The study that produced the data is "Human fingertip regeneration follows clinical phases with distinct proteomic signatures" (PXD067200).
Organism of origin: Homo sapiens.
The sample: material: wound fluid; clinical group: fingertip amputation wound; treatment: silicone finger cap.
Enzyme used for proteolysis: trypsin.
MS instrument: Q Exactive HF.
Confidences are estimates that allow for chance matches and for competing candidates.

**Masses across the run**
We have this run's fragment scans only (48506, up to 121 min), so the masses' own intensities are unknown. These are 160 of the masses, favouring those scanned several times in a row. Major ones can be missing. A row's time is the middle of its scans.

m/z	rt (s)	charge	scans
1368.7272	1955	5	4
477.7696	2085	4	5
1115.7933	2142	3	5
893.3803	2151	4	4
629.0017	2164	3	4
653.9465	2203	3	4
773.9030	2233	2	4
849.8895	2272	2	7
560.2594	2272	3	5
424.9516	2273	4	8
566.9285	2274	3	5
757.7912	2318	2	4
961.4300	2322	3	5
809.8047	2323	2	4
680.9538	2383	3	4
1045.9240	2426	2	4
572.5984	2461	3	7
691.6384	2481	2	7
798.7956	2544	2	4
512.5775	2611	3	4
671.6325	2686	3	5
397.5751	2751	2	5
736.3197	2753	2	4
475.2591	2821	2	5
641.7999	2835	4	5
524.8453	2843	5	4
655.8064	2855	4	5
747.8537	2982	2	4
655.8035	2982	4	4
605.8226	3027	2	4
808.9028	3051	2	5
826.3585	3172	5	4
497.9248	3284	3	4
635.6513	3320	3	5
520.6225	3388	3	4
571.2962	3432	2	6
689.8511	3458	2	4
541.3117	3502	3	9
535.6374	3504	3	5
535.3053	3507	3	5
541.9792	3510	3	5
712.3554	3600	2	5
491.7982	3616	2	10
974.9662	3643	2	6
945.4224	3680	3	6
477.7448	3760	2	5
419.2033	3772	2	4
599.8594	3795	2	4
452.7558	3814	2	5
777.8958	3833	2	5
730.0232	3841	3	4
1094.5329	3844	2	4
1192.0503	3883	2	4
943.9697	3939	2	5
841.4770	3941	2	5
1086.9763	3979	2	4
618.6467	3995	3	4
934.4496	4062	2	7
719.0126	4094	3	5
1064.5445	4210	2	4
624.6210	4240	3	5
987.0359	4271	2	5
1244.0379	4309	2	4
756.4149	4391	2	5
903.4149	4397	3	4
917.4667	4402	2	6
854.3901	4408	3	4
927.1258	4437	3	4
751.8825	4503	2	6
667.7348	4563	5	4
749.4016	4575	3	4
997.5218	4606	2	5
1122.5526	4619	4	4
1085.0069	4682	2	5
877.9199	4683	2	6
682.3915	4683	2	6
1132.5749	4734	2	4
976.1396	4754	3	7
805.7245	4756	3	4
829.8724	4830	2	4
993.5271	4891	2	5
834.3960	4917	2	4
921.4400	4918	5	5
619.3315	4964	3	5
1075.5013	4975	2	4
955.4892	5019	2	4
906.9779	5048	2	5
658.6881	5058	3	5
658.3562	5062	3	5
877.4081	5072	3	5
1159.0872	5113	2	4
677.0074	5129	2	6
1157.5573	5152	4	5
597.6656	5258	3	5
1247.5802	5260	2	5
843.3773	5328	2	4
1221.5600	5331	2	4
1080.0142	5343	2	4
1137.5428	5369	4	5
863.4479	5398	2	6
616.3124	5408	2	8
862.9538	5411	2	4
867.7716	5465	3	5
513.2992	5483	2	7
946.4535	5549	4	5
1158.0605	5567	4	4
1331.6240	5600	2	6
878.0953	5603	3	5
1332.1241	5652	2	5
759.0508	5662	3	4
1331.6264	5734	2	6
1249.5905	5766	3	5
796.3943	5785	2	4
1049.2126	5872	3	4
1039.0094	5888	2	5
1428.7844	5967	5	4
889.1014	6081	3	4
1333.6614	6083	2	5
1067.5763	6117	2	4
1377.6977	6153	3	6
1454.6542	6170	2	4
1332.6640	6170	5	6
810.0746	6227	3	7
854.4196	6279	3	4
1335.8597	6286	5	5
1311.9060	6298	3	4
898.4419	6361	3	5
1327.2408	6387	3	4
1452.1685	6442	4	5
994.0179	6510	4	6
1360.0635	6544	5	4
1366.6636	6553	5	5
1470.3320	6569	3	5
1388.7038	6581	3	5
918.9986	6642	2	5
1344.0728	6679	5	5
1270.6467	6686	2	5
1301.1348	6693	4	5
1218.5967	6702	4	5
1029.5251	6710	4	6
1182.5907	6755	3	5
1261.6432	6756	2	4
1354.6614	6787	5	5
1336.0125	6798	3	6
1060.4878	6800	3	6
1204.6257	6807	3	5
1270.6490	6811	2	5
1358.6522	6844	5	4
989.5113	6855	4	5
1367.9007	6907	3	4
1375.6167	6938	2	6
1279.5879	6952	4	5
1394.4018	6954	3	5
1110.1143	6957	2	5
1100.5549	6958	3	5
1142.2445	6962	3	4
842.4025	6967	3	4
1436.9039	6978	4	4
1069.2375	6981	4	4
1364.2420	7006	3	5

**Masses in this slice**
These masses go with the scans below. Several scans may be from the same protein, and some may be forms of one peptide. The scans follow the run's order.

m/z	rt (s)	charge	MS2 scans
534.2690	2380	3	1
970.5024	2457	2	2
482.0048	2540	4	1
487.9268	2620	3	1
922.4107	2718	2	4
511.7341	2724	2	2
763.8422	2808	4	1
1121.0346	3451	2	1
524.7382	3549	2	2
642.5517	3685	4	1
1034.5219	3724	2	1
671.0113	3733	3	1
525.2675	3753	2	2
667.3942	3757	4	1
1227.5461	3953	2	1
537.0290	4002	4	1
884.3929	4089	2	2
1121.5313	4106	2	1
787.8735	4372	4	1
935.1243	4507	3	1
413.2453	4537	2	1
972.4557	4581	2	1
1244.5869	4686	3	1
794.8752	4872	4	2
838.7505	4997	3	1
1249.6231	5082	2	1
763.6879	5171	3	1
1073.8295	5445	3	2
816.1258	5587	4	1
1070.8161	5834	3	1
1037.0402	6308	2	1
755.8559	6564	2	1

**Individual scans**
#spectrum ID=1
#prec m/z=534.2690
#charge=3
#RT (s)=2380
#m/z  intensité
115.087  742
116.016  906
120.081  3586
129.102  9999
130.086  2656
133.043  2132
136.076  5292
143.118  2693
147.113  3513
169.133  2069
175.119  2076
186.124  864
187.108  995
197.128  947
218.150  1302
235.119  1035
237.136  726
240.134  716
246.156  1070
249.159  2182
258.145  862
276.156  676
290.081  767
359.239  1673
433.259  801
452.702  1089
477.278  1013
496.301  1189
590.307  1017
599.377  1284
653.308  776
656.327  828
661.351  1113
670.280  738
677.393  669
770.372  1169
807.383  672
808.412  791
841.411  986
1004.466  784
Fragment matches: 175.119 is y1, 246.156 is y2, 359.239 is y3, 496.301 is y4, 656.327 is y5, 770.372 is y6, 841.411 is y7, 1004.466 is y8, 133.043 is Imm-C(cam), 136.076 is Imm-Y
Peptide call: KPVEE[Methyl]YANC[Carbamidomethyl]HLAR [low] or KPVE[Methyl]EYANC[Carbamidomethyl]HLAR [low]

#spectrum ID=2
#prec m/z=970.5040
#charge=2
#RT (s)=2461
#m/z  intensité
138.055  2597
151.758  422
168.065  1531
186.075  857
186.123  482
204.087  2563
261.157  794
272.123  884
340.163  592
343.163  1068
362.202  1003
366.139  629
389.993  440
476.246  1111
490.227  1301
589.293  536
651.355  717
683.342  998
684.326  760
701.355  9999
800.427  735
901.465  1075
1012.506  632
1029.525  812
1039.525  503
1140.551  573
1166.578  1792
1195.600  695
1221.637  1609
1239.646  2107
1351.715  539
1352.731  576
Fragment matches: 261.157 is y3, 362.202 is y4, 476.246 is y5, 701.355 is y7, 800.427 is y8, 901.465 is y9, 1029.525 is y10, 1166.578 is y11, 1351.715 is y12, 272.123 is b3, 343.163 is b4, 490.227 is b5, 589.293 is b6, 1039.525 is b9, 1239.646 is b11, 186.123 is y2-18, 683.342 is y7-18, 684.326 is y7-17, 1012.506 is y10-17, 1221.637 is b11-18, 340.163 is int. PQN
Peptide call: GDVAFVK[Carbamidomethyl]HQTVPQNTGGK [medium]

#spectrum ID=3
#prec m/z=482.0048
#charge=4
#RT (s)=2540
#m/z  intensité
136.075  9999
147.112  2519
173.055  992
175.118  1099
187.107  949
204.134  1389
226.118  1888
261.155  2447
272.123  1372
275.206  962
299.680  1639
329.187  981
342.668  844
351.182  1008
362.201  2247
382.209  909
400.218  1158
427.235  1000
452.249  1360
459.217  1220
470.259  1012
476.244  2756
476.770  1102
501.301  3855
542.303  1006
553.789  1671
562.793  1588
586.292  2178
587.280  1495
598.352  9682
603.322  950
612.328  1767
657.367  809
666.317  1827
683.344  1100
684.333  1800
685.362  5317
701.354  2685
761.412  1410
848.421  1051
Fragment matches: 147.112 is y1, 204.134 is y2, 261.155 is y3, 362.201 is y4, 476.244 is y5, 701.354 is y7, 351.182 is y7^2, 173.055 is b2, 272.123 is b3, 187.107 is y2-17, 459.217 is y5-17, 586.292 is y6-18, 587.280 is y6-17, 683.344 is y7-18, 684.333 is y7-17, 342.668 is y7-17^2
Peptide call: GDVAFVK[Acetyl]HQTVPQNTGGK [very low]

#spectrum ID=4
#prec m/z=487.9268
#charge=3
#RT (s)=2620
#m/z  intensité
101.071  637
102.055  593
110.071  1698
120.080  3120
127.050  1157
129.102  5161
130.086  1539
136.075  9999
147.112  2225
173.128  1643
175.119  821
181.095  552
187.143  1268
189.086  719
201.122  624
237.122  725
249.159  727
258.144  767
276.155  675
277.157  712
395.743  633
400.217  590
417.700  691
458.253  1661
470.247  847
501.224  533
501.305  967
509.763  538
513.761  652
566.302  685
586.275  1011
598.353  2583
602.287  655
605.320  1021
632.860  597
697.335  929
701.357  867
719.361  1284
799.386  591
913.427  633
Fragment matches: 147.112 is y1, 501.305 is y4, 598.353 is y5, 400.217 is b4, 602.287 is b5, 701.357 is b6, 129.102 is y1-18, 130.086 is y1-17, 102.055 is Imm-E, 136.075 is Imm-Y
Peptide call: GDKVW[Oxidation]VYPPEKK [fairly high]

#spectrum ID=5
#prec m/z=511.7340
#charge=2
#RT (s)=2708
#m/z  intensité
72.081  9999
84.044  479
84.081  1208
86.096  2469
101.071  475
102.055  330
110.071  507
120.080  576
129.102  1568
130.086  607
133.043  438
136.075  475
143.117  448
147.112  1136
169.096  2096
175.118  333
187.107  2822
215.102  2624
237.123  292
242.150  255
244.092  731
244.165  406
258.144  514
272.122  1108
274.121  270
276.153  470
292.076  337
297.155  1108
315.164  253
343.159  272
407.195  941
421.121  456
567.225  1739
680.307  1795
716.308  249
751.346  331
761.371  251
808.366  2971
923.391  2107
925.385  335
Fragment matches: 147.112 is y1, 276.153 is y2, 407.195 is y3, 567.225 is y4, 680.307 is y5, 751.346 is y6, 808.366 is y7, 923.391 is y8, 215.102 is b2, 272.122 is b3, 343.159 is b4, 129.102 is y1-18, 130.086 is y1-17, 258.144 is y2-18, 187.107 is a2, 315.164 is a4, 242.150 is int. GAL, 244.092 is int. DGA, 274.121 is int. LC[Carbamidomethyl], 292.076 is int. C[Carbamidomethyl]M, 421.121 is int. C[Carbamidomethyl]ME, 72.081 is Imm-V, 84.044 is Imm-E-18, 84.081 is Imm-K-17, 86.096 is Imm-L/I, 102.055 is Imm-E, 133.043 is Imm-C(cam)
Peptide call: VDGALC[Carbamidomethyl]MEK [high]

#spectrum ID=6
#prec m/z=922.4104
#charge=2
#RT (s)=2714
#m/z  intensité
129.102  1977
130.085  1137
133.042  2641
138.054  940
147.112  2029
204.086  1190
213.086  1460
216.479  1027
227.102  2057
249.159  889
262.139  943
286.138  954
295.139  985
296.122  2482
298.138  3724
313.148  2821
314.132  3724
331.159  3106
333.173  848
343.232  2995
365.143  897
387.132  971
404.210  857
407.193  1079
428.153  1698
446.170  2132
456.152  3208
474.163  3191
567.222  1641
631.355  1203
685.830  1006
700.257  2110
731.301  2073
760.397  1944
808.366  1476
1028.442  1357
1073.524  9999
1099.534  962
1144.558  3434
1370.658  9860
Fragment matches: 147.112 is y1, 343.232 is y3, 631.355 is y5, 760.397 is y6, 1073.524 is y9, 1144.558 is y10, 1370.658 is y12, 685.830 is y12^2, 213.086 is b2, 314.132 is b3, 474.163 is b4, 700.257 is b6, 129.102 is y1-18, 130.085 is y1-17, 296.122 is b3-18, 456.152 is b4-18, 286.138 is a3, 446.170 is a4, 227.102 is int. PE, 298.138 is int. PEA, 387.132 is int. C[Carbamidomethyl]PE, 731.301 is int. PTDEC[Carbamidomethyl]K, 133.042 is Imm-C(cam)
Peptide call: [Delta:H(2)C(2)]-EGTC[Carbamidomethyl]PEAPTDEC[Carbamidomethyl]KPVK [fairly high]

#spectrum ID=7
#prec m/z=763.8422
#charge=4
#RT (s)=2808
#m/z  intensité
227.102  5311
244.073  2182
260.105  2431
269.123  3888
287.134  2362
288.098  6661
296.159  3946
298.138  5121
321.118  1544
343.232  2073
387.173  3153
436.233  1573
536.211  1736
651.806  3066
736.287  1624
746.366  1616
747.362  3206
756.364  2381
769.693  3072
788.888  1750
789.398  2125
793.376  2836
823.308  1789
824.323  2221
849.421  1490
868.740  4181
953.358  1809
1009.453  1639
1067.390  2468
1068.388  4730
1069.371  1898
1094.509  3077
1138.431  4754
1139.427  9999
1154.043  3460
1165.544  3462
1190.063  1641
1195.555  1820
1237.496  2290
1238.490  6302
Fragment matches: 849.421 is y7, 1009.453 is y8, 1195.555 is y9, 789.398 is y12^2, 1190.063 is y19^2, 287.134 is y2-17, 824.323 is b8-18
Peptide call: EGTC[Carbamidomethyl]PEAPTDEC[Carbamidomethyl]KPVK[Carboxymethyl]WC[Carbamidomethyl]ALSHHER [very low]

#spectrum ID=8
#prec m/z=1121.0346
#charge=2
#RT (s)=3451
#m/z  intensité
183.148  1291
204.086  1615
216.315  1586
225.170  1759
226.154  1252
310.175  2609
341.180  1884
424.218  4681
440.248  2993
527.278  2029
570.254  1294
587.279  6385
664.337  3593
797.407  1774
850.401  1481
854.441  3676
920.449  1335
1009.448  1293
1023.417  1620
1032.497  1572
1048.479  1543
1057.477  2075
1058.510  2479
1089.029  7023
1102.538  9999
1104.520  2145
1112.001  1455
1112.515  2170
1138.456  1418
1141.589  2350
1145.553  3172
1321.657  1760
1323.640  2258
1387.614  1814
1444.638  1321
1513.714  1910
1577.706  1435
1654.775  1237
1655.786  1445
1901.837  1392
Fragment matches: 310.175 is y2, 424.218 is y3, 587.279 is y4, 797.407 is y6, 854.441 is y7, 1058.510 is y9, 1145.553 is y10, 1577.706 is y14, 226.154 is b2, 341.180 is b3, 440.248 is b4, 527.278 is b5, 664.337 is b6, 850.401 is b8, 1387.614 is b13, 1444.638 is b14, 1654.775 is b16, 570.254 is y4-17, 1513.714 is y14-64, 1048.479 is y19-17^2, 1032.497 is b10-64, 1089.029 is p-64^2, 1112.515 is p-17^2, 1655.786 is b16 isotope
Peptide call: KPDVSHGEM[Oxidation]VSGFGPIYNYK [high]

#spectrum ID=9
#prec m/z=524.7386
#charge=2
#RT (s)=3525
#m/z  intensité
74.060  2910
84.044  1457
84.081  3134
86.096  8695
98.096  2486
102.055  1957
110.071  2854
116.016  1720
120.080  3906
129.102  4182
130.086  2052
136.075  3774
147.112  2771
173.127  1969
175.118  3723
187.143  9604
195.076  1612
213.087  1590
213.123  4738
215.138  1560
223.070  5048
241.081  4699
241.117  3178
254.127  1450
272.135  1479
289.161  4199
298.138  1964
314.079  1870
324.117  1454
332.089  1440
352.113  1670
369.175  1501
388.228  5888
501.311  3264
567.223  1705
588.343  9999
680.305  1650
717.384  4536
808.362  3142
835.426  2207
Compared with scan 5, the neutral mass is about 26.01 Da heavier. Shared peaks include that scan's y1, y4, y5 and y7. Shifted by that mass: that scan's b2 to 241.117, b3 to 298.138, b4 to 369.175.
Fragment matches: 147.112 is y1, 567.223 is y4, 680.305 is y5, 808.362 is y7, 241.117 is b2, 298.138 is b3, 369.175 is b4, 129.102 is y1-18, 130.086 is y1-17, 98.096 is a1, 213.123 is a2, 84.044 is Imm-E-18, 84.081 is Imm-K-17, 86.096 is Imm-L/I, 102.055 is Imm-E
Peptide call: [Delta:H(2)C(2)]-VDGALC[Carbamidomethyl]MEK [fairly high]

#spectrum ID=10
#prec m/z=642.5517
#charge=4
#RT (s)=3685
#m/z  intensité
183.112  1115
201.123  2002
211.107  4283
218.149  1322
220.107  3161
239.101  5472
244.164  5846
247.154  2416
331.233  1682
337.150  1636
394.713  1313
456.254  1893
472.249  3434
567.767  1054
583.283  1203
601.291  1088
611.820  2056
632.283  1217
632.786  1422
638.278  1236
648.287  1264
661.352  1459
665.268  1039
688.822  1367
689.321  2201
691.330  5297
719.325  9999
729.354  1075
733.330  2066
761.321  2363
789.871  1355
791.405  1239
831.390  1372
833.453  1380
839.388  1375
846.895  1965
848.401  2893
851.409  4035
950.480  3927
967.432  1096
Fragment matches: 472.249 is y4, 601.291 is y5, 761.321 is y6, 567.767 is b9^2, 583.283 is y5-18
Peptide call: K[Acetyl]DSSLC[Carbamidomethyl]KLC[Carbamidomethyl]MGSGLNLC[Carbamidomethyl]EPNNK [very low] or [Acetyl]-KDSSLC[Carbamidomethyl]KLC[Carbamidomethyl]MGSGLNLC[Carbamidomethyl]EPNNK [very low]

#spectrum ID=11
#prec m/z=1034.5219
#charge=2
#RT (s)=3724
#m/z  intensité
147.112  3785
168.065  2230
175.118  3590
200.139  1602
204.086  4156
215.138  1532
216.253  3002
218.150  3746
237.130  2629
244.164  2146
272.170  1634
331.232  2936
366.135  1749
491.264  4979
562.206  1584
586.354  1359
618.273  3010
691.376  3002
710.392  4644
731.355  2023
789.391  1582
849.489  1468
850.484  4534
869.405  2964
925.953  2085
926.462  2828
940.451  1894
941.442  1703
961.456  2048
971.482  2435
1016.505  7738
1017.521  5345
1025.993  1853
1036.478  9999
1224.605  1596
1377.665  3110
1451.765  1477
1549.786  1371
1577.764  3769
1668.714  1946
Fragment matches: 147.112 is y1, 218.150 is y2, 331.232 is y3, 491.264 is y4, 691.376 is y6, 1224.605 is y10, 618.273 is b5, 731.355 is b6, 1377.665 is b11, 1577.764 is b13, 789.391 is b13^2, 869.405 is b14^2, 925.953 is b15^2, 961.456 is b16^2, 200.139 is y2-18, 1549.786 is a13, 1025.993 is p-17^2, 926.462 is b15^2 isotope
Peptide call: SETK[Carbamidomethyl]DLLFRDDTVC[Carbamidomethyl]LAK [low] or SE[Carbamidomethyl]TKDLLFRDDTVC[Carbamidomethyl]LAK [very low] or [Carbamidomethyl]-SETKDLLFRDDTVC[Carbamidomethyl]LAK [very low]

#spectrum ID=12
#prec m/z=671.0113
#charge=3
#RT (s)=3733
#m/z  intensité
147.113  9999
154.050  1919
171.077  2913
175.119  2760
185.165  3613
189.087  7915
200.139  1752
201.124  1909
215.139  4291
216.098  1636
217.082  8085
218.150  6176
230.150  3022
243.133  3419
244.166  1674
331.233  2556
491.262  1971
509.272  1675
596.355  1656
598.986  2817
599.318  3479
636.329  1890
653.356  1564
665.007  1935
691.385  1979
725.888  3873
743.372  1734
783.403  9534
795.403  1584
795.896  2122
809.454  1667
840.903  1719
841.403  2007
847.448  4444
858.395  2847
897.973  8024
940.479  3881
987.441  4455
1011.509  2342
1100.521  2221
Fragment matches: 147.113 is y1, 218.150 is y2, 331.233 is y3, 491.262 is y4, 691.385 is y6, 725.888 is y12^2, 783.403 is y13^2, 847.448 is y14^2, 897.973 is y15^2, 598.986 is y15^3, 217.082 is b2, 840.903 is b14^2, 200.139 is y2-18, 201.124 is y2-17, 189.087 is a2, 665.007 is p-18^3, 230.150 is int. TK, 599.318 is y15^3 isotope, 841.403 is b14^2 isotope
Peptide call: SETKDLLFRDDTVC[Carbamidomethyl]LAK [high]

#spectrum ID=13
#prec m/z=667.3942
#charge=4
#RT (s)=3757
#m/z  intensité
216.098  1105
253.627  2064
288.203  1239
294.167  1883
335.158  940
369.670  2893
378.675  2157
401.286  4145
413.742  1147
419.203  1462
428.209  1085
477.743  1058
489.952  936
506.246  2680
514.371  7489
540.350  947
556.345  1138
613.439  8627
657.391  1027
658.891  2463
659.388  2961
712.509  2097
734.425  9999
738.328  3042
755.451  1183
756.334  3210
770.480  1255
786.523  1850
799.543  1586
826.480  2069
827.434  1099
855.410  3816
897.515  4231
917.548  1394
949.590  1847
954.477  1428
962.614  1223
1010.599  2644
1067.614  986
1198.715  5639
Fragment matches: 288.203 is y2, 401.286 is y3, 514.371 is y4
Peptide call: LVLGFLWPLLTLTIC[Carbamidomethyl]YTFILLR isolated at M+1 [low]

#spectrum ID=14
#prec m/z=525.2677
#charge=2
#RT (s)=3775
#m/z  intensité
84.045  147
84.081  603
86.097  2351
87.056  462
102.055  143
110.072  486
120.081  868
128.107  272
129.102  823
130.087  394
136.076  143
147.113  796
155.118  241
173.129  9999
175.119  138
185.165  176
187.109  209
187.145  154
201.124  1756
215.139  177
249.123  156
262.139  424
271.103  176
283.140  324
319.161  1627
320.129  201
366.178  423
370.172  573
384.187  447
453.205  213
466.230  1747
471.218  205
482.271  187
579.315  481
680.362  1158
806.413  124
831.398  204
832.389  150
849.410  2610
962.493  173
Fragment matches: 147.113 is y1, 849.410 is y7, 962.493 is y8, 201.124 is b2, 806.413 is b7, 129.102 is y1-18, 130.087 is y1-17, 283.140 is y3-18, 831.398 is y7-18, 832.389 is y7-17, 173.129 is a2, 84.081 is Imm-K-17, 86.097 is Imm-L/I, 87.056 is Imm-N, 120.081 is Imm-F
Peptide call: SIFRMNGD[Dehydrated]K [low]

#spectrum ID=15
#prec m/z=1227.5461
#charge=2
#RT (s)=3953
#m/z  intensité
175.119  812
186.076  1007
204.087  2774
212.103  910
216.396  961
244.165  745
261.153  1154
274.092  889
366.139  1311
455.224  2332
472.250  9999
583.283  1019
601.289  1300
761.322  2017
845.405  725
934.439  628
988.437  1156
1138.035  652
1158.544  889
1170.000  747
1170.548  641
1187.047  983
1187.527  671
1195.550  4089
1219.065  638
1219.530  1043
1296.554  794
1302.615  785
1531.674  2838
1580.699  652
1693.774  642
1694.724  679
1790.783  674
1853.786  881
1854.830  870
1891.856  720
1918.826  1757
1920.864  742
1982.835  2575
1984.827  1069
Fragment matches: 261.153 is y2, 472.250 is y4, 601.289 is y5, 761.322 is y6, 988.437 is y8, 1158.544 is y10, 1302.615 is y12, 1891.856 is y16, 1296.554 is b11, 1580.699 is b14, 1693.774 is b15, 1853.786 is b16, 1982.835 is b17, 455.224 is y4-17, 583.283 is y5-18, 212.103 is int. PN
Peptide call: DSSLC[Carbamidomethyl]K[Carbamidomethyl]LC[Carbamidomethyl]MGSGLNLC[Carbamidomethyl]EPNNK [very low] or DSSLC[Carbamidomethyl]KLC[Carbamidomethyl]M[Carbamidomethyl]GSGLNLC[Carbamidomethyl]EPNNK [very low]

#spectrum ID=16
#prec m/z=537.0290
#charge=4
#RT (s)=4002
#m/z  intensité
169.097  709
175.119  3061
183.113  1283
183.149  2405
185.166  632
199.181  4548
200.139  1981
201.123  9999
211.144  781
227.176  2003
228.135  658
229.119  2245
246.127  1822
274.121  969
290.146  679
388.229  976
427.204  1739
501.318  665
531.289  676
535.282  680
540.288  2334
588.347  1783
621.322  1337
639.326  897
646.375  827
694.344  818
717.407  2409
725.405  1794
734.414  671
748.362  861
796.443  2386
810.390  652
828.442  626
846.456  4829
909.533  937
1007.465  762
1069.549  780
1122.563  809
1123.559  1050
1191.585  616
Fragment matches: 175.119 is y1, 290.146 is y2, 427.204 is y3, 540.288 is y4, 229.119 is b2, 201.123 is a2
Peptide call: DLLFRDDTVC[Carbamidomethyl]LAK[Carboxymethyl]LHDR [very low]

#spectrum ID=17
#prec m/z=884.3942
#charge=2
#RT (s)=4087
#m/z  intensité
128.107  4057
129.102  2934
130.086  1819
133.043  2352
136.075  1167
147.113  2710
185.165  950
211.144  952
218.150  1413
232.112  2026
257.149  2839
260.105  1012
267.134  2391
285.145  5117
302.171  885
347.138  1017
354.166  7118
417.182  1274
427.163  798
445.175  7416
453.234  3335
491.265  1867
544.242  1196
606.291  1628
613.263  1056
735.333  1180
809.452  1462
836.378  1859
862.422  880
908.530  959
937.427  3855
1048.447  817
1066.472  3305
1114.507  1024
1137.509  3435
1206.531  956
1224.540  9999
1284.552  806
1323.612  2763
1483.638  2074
Fragment matches: 147.113 is y1, 218.150 is y2, 491.265 is y4, 606.291 is y5, 735.333 is y6, 836.378 is y7, 937.427 is y8, 1066.472 is y9, 1137.509 is y10, 1224.540 is y11, 1323.612 is y12, 1483.638 is y13, 285.145 is b2, 445.175 is b3, 544.242 is b4, 129.102 is y1-18, 130.086 is y1-17, 1206.531 is y11-18, 267.134 is b2-18, 427.163 is b3-18, 613.263 is b5-18, 128.107 is a1, 257.149 is a2, 417.182 is a3, 232.112 is int. C[Carbamidomethyl]V-28, 260.105 is int. C[Carbamidomethyl]V, 347.138 is int. C[Carbamidomethyl]VS, 133.043 is Imm-C(cam)
Peptide call: [Acetyl]-IEC[Carbamidomethyl]VSAETTEDC[Carbamidomethyl]IAK [medium]

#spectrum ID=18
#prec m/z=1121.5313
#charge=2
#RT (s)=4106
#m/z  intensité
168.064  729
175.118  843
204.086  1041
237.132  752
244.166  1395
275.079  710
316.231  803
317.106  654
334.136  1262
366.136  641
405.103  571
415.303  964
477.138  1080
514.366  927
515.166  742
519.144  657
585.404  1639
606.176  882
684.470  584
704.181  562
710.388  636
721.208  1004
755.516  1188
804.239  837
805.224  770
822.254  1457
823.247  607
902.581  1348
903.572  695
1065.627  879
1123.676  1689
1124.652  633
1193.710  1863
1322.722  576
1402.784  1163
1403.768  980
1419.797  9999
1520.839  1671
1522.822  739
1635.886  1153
Fragment matches: 903.572 is y8, 317.106 is b3, 477.138 is b4, 606.176 is b5, 721.208 is b6, 822.254 is b7, 1402.784 is y13-18, 1403.768 is y13-17, 704.181 is b6-17, 804.239 is b7-18, 805.224 is b7-17, 405.103 is int. C[Carbamidomethyl]ED
Peptide call: SDNC[Carbamidomethyl]EDTPEAGYFAIAVVKK[Formyl] [very low] or SDNC[Carbamidomethyl]EDTPEAGYFAIAVVK[Formyl]K [very low]

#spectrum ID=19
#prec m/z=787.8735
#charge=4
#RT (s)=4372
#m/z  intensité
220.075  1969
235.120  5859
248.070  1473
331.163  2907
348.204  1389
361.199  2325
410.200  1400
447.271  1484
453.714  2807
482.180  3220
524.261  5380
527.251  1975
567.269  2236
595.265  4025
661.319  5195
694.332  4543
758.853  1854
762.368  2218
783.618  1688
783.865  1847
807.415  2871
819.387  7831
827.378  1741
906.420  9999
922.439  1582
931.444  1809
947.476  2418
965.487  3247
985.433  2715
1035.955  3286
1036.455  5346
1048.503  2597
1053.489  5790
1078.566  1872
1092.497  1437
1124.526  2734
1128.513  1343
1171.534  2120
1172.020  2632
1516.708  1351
Fragment matches: 361.199 is y2, 524.261 is y3, 661.319 is y4, 331.163 is y4^2, 762.368 is y5, 819.387 is y6, 410.200 is y6^2, 906.420 is y7, 453.714 is y7^2, 1053.489 is y8, 527.251 is y8^2, 1124.526 is y9, 1516.708 is y13, 758.853 is y13^2, 827.378 is y14^2, 985.433 is y17^2, 1035.955 is y18^2, 1092.497 is y19^2, 1171.534 is y21^2, 248.070 is b2, 482.180 is b4, 595.265 is b5, 694.332 is b6, 807.415 is b7, 965.487 is b9, 1078.566 is b10, 931.444 is b18^2, 1048.503 is b20^2, 1036.455 is y8-17, 947.476 is b9-18, 922.439 is b18-18^2, 220.075 is a2, 567.269 is a5, 783.618 is p-17^4, 235.120 is int. PH, 348.204 is int. PHL, 447.271 is int. PHLV, 783.865 is p-17^4 isotope
Peptide call: C[Carbamidomethyl]SPHLVLSALTSDNHGATYAFSGTHYWR [high]

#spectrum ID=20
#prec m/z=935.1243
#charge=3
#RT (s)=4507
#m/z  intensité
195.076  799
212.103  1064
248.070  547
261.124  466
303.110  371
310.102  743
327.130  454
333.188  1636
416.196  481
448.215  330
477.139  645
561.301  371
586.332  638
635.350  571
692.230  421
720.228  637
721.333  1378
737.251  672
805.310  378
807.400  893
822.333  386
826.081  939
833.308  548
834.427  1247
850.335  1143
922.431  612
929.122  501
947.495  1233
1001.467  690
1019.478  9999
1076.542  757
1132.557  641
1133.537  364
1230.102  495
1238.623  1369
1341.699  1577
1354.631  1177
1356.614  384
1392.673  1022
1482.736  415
Fragment matches: 333.188 is y3, 448.215 is y4, 561.301 is y5, 721.333 is y6, 947.495 is y8, 1076.542 is y9, 1354.631 is y11, 212.103 is b2, 327.130 is b3, 195.076 is b2-17, 310.102 is b3-17, 1132.557 is b10-18, 1133.537 is b10-17, 929.122 is p-18^3
Peptide call: NPDPWAKNLNEK[Trimethyl]DYELLC[Carbamidomethyl]LDGTR [low] or NPDPWAK[Trimethyl]NLNEKDYELLC[Carbamidomethyl]LDGTR [very low]

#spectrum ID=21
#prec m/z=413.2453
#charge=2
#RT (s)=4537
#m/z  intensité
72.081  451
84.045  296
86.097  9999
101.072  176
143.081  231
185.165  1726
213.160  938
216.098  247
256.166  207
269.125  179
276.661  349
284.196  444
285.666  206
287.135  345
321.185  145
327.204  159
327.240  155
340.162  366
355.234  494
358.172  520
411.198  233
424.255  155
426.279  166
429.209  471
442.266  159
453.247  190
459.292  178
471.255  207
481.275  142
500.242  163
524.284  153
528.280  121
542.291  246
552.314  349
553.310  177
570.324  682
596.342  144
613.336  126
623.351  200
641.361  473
Fragment matches: nothing assigned
Peptide call: no peptide assigned

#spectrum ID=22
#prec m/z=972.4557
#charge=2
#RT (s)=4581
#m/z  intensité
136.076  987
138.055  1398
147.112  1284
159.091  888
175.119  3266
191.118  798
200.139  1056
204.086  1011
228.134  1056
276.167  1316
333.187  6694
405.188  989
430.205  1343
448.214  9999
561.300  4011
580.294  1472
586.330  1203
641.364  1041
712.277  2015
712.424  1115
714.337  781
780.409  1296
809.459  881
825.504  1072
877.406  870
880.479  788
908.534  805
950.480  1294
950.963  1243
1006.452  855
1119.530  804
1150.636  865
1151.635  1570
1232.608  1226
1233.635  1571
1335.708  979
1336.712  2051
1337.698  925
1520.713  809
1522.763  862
Fragment matches: 175.119 is y1, 276.167 is y2, 333.187 is y3, 448.214 is y4, 561.300 is y5, 228.134 is b2, 714.337 is b6, 877.406 is b7, 1006.452 is b8, 1119.530 is b9, 1232.608 is b10, 430.205 is y4-18, 200.139 is a2, 136.076 is Imm-Y
Peptide call: NLNEKDYELLC[Trioxidation]LDGTR [fairly high]

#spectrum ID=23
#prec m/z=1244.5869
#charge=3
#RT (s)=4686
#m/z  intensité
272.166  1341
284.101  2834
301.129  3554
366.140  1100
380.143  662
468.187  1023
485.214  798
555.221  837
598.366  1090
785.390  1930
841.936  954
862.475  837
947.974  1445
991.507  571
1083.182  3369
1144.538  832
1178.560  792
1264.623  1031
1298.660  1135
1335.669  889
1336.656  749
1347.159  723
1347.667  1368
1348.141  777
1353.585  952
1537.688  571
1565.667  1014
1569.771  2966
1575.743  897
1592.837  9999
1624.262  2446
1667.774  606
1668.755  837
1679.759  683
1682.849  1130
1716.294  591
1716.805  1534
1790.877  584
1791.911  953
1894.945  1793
Fragment matches: 598.366 is y5, 862.475 is y7, 991.507 is y8, 1264.623 is y10, 1335.669 is y11, 1569.771 is y13, 785.390 is y13^2, 1682.849 is y14, 841.936 is y14^2, 1894.945 is y16, 947.974 is y16^2, 1347.159 is y23^2, 1575.743 is y27^2, 1624.262 is y28^2, 1667.774 is y29^2, 1716.294 is y30^2, 1144.538 is y30^3, 301.129 is b2, 485.214 is b4, 284.101 is b2-17, 468.187 is b4-17, 555.221 is int. PPAC[Carbamidomethyl]E, 1347.667 is y23^2 isotope, 1716.805 is y30^2 isotope
Peptide call: WNPSPPAC[Carbamidomethyl]EPNSC[Carbamidomethyl]INLPDIPHASWETYPRPTK [fairly high]

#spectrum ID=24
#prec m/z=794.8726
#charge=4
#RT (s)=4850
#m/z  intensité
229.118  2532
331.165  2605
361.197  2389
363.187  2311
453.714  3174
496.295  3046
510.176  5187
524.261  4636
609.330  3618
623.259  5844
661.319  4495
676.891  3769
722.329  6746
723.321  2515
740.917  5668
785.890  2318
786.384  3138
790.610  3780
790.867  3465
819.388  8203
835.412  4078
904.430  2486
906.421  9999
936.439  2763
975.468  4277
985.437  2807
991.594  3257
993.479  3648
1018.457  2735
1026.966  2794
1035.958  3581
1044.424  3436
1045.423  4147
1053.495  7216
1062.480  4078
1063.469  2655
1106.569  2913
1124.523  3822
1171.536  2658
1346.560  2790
Fragment matches: 361.197 is y2, 524.261 is y3, 661.319 is y4, 331.165 is y4^2, 819.388 is y6, 906.421 is y7, 453.714 is y7^2, 1053.495 is y8, 1124.523 is y9, 985.437 is y17^2, 1035.958 is y18^2, 1171.536 is y21^2, 510.176 is b4, 623.259 is b5, 722.329 is b6, 835.412 is b7, 993.479 is b9, 1106.569 is b10, 1026.966 is b19^2, 1062.480 is b20^2, 904.430 is b8-18, 975.468 is b9-18, 936.439 is b18-18^2, 1018.457 is b19-17^2, 790.610 is p-17^4, 790.867 is p-17^4 isotope
Peptide call: [Formyl]-C[Carbamidomethyl]SPHLVLSALTSDNHGATYAFSGTHYWR [low] or C[Carbamidomethyl]S[Formyl]PHLVLSALTSDNHGATYAFSGTHYWR [very low]

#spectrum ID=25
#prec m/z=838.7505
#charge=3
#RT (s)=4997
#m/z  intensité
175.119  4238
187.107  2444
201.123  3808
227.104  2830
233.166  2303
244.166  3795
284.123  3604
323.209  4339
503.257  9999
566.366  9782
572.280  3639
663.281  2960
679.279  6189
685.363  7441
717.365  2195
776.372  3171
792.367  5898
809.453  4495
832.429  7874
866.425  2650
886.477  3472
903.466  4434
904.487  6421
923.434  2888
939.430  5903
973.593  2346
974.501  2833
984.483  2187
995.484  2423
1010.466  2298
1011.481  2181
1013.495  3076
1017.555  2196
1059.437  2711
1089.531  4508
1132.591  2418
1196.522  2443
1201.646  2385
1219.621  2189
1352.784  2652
Fragment matches: 175.119 is y1, 679.279 is y6, 792.367 is y7, 939.430 is y8, 1010.466 is y9, 1196.522 is y11, 904.487 is b9, 1017.555 is b10, 1132.591 is b11, 1219.621 is b12, 717.365 is b14^2, 886.477 is b9-18, 201.123 is a2
Peptide call: EVGTPHGIILDSVDAAFIC[Carbamidomethyl]P[Oxidation]GSSR [very low]

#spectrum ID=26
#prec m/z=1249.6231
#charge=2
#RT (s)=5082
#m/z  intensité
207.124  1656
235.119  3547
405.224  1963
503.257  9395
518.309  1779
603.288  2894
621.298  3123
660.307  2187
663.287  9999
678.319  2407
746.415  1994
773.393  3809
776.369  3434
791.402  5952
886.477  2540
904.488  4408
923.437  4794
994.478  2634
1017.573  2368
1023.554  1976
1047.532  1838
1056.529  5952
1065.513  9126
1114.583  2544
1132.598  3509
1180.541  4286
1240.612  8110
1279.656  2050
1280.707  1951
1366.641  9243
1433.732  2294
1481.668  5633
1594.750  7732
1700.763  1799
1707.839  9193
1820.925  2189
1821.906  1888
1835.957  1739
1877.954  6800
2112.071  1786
Fragment matches: 503.257 is y5, 663.287 is y6, 776.369 is y7, 923.437 is y8, 994.478 is y9, 1065.513 is y10, 1180.541 is y11, 1366.641 is y13, 1481.668 is y14, 1594.750 is y15, 1707.839 is y16, 1820.925 is y17, 1877.954 is y18, 2112.071 is y20, 1056.529 is y20^2, 621.298 is b6, 678.319 is b7, 791.402 is b8, 904.488 is b9, 1017.573 is b10, 1132.598 is b11, 1433.732 is b14, 1835.957 is b18, 1047.532 is y20-18^2, 603.288 is b6-18, 660.307 is b7-18, 773.393 is b8-18, 886.477 is b9-18, 1114.583 is b11-18, 1240.612 is p-18^2, 207.124 is int. PH-28, 235.119 is int. PH, 405.224 is int. PHGI, 518.309 is int. PHGII
Peptide call: EVGTPHGIILDSVDAAFIC[Carbamidomethyl]PGSSR [high]

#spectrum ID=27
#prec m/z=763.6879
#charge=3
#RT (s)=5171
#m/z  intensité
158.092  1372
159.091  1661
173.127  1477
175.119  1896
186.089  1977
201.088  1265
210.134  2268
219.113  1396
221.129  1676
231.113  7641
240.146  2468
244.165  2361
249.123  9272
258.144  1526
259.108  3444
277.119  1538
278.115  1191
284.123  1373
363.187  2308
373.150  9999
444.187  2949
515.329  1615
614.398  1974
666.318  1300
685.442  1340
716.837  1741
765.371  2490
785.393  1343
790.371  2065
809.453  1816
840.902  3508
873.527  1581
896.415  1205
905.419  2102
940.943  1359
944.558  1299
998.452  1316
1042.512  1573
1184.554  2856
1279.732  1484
Fragment matches: 175.119 is y1, 666.318 is b12^2, 716.837 is b13^2, 790.371 is b14^2, 158.092 is y1-17
Peptide call: ELPC[Carbamidomethyl]TSLKSEDATFMC[Carbamidomethyl]DKR isolated at M+1 [low]

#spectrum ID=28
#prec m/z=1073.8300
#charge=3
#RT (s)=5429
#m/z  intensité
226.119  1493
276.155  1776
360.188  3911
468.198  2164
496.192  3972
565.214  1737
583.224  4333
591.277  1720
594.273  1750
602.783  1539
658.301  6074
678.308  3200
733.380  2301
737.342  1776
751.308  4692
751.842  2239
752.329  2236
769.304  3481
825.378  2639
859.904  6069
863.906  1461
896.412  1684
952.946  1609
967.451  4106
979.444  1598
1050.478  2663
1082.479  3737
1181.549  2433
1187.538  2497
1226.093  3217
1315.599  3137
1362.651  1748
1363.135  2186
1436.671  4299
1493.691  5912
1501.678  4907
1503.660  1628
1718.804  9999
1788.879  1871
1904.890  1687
Fragment matches: 276.155 is y2, 591.277 is y4, 678.308 is y5, 825.378 is y6, 896.412 is y7, 967.451 is y8, 1082.479 is y9, 1181.549 is y10, 1436.671 is y13, 1493.691 is y14, 1718.804 is y16, 859.904 is y16^2, 1904.890 is y17, 952.946 is y17^2, 1226.093 is y22^2, 1362.651 is y24^2, 496.192 is b4, 583.224 is b5, 769.304 is b6, 979.444 is b8, 1050.478 is b9, 1187.538 is b10, 594.273 is b10^2, 1315.599 is b11, 658.301 is b11^2, 1501.678 is b12, 863.906 is b14^2, 565.214 is b5-18, 468.198 is a4, 226.119 is int. PQ, 733.380 is int. PIAHQW
Peptide call: DGWHSWPIAHQWPQGPSAVDAAFSWEEK [high]

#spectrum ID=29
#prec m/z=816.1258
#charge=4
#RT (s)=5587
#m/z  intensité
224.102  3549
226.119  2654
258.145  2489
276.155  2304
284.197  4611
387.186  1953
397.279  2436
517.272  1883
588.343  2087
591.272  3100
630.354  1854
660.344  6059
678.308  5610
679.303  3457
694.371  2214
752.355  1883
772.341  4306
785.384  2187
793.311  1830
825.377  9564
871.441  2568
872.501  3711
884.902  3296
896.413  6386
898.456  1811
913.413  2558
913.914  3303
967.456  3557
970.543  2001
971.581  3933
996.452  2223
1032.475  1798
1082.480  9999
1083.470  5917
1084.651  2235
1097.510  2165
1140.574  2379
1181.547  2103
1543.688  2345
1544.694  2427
Fragment matches: nothing assigned
Peptide call: not identified

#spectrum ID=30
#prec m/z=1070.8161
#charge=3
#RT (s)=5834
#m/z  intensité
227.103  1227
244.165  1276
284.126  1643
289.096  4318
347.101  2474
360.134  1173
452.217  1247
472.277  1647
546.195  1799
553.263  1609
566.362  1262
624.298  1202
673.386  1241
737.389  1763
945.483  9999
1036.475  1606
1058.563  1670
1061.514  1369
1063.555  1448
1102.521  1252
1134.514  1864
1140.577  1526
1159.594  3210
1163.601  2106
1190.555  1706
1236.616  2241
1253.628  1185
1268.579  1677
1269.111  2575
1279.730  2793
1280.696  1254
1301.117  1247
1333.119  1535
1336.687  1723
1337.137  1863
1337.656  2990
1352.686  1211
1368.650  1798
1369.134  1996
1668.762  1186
Fragment matches: 452.217 is y4, 553.263 is y5, 624.298 is y6, 737.389 is y7, 1190.555 is y19^2, 1333.119 is y22^2, 347.101 is b3, 546.195 is b5, 673.386 is y7-64, 1036.475 is y9-18, 1301.117 is y22-64^2, 360.134 is int. C[Carbamidomethyl]QA
Peptide call: GEC[Carbamidomethyl]QAEGVLFFQGDREWFW[Oxidation]DLATGTM[Oxidation]K [very low] or GEC[Carbamidomethyl]QAEGVLFFQGDREW[Oxidation]FWDLATGTM[Oxidation]K [very low]

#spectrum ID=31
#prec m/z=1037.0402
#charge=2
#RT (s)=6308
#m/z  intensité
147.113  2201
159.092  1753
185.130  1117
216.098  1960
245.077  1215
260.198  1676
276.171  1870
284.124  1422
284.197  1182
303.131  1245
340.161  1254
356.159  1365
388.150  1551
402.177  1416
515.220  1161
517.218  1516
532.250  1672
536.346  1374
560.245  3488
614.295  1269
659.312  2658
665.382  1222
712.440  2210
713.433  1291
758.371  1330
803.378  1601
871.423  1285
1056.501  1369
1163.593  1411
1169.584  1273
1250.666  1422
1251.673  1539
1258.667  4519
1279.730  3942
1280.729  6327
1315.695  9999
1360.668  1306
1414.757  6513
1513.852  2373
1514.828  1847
Fragment matches: 147.113 is y1, 260.198 is y2, 536.346 is y4, 665.382 is y5, 1258.667 is y10, 1315.695 is y11, 1414.757 is y12, 1513.852 is y13, 560.245 is b5, 659.312 is b6, 758.371 is b7, 356.159 is b4-18, 532.250 is a5, 216.098 is int. SQ, 303.131 is int. SSQ, 402.177 is int. SQW, 159.092 is Imm-W
Peptide call: ASSQWVVGPSYFVEYLIK [fairly high]

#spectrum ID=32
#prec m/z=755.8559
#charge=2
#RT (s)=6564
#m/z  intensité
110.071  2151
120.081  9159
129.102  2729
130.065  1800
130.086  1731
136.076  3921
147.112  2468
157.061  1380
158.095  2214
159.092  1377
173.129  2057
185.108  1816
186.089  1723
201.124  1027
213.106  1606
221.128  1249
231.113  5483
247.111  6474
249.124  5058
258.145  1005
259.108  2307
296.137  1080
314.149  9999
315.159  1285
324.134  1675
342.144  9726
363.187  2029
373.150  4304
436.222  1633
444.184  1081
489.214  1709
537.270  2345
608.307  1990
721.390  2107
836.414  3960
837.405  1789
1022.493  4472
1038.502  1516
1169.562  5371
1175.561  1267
Fragment matches: 147.112 is y1, 436.222 is y4, 537.270 is y5, 608.307 is y6, 721.390 is y7, 836.414 is y8, 1022.493 is y9, 1169.562 is y10, 342.144 is b2, 489.214 is b3, 129.102 is y1-18, 130.086 is y1-17, 324.134 is b2-18, 314.149 is a2, 120.081 is Imm-F, 159.092 is Imm-W
Peptide call: [Delta:H(2)C(2)]-EWFWDLATGTMK [fairly high]

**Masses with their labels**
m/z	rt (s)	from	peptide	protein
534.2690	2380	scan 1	KPVEE[Methyl]YANC[Carbamidomethyl]HLAR (site uncertain)	TF
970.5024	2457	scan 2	GDVAFVK[Carbamidomethyl]HQTVPQNTGGK (uncertain)	TF, if the peptide is right
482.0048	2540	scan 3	GDVAFVK[Acetyl]HQTVPQNTGGK (only a guess)	TF, if the peptide is right
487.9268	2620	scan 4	GDKVW[Oxidation]VYPPEKK	HPX
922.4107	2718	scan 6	[Delta:H(2)C(2)]-EGTC[Carbamidomethyl]PEAPTDEC[Carbamidomethyl]KPVK	TF
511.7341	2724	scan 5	VDGALC[Carbamidomethyl]MEK	HPX
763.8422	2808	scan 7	EGTC[Carbamidomethyl]PEAPTDEC[Carbamidomethyl]KPVK[Carboxymethyl]WC[Carbamidomethyl]ALSHHER (only a guess)	TF, if the peptide is right
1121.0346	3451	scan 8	KPDVSHGEM[Oxidation]VSGFGPIYNYK	C4BPA
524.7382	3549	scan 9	[Delta:H(2)C(2)]-VDGALC[Carbamidomethyl]MEK	HPX
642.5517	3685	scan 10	K[Acetyl]DSSLC[Carbamidomethyl]KLC[Carbamidomethyl]MGSGLNLC[Carbamidomethyl]EPNNK (only a guess)	TF, if the peptide is right
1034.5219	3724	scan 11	SETK[Carbamidomethyl]DLLFRDDTVC[Carbamidomethyl]LAK (uncertain)	TF, if the peptide is right
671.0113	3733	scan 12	SETKDLLFRDDTVC[Carbamidomethyl]LAK	TF
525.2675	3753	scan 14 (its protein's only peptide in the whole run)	SIFRMNGD[Dehydrated]K (uncertain)	TUSC3, if the peptide is right (rests on one peptide)
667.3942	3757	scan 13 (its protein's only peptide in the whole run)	LVLGFLWPLLTLTIC[Carbamidomethyl]YTFILLR isolated at M+1 (uncertain)	C5AR1, if the peptide is right (rests on one peptide)
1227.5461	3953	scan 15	DSSLC[Carbamidomethyl]K[Carbamidomethyl]LC[Carbamidomethyl]MGSGLNLC[Carbamidomethyl]EPNNK (only a guess)	TF, if the peptide is right
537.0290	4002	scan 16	DLLFRDDTVC[Carbamidomethyl]LAK[Carboxymethyl]LHDR (only a guess)	TF, if the peptide is right
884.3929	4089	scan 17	[Acetyl]-IEC[Carbamidomethyl]VSAETTEDC[Carbamidomethyl]IAK (uncertain)	TF, if the peptide is right
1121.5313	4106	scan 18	SDNC[Carbamidomethyl]EDTPEAGYFAIAVVKK[Formyl] (only a guess)	TF, if the peptide is right
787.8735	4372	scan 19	C[Carbamidomethyl]SPHLVLSALTSDNHGATYAFSGTHYWR	HPX
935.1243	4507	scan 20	NPDPWAKNLNEK[Trimethyl]DYELLC[Carbamidomethyl]LDGTR (only a guess)	TF, if the peptide is right
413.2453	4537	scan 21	not assigned	-
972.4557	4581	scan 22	NLNEKDYELLC[Trioxidation]LDGTR	TF
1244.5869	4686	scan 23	WNPSPPAC[Carbamidomethyl]EPNSC[Carbamidomethyl]INLPDIPHASWETYPRPTK	C4BPA
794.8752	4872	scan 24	[Formyl]-C[Carbamidomethyl]SPHLVLSALTSDNHGATYAFSGTHYWR (site uncertain)	HPX
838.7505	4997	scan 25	EVGTPHGIILDSVDAAFIC[Carbamidomethyl]P[Oxidation]GSSR (only a guess)	HPX, if the peptide is right
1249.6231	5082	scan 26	EVGTPHGIILDSVDAAFIC[Carbamidomethyl]PGSSR	HPX
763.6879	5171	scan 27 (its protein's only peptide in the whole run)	ELPC[Carbamidomethyl]TSLKSEDATFMC[Carbamidomethyl]DKR isolated at M+1 (only a guess)	NFX1, if the peptide is right (rests on one peptide)
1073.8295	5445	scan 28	DGWHSWPIAHQWPQGPSAVDAAFSWEEK	HPX
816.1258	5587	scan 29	not assigned	-
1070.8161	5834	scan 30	GEC[Carbamidomethyl]QAEGVLFFQGDREWFW[Oxidation]DLATGTM[Oxidation]K (only a guess)	HPX, if the peptide is right
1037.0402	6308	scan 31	ASSQWVVGPSYFVEYLIK	FETUB
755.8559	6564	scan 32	[Delta:H(2)C(2)]-EWFWDLATGTMK	HPX

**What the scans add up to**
- Scans 1, 6, 12 and 22: 4 peptides of Serotransferrin (TF, P02787). These scans cover residues 347-362, 572-600 and 643-659 of its 698 residues. Scans 2, 3, 7, 10, 11, 15, 16, 17, 18 and 20 may belong here too.
- Scans 4, 5, 9, 19, 24, 26, 28 and 32: 6 peptides of Hemopexin (HPX, P02790). These scans cover residues 113-124, 167-178, 257-284, 290-317, 348-371 and 403-411 of its 462 residues. Scans 25 and 30 may belong here too.
- Scans 8 and 23: 2 peptides of C4b-binding protein alpha chain (C4BPA, P04003). These scans cover residues 241-260 and 287-318 of its 597 residues.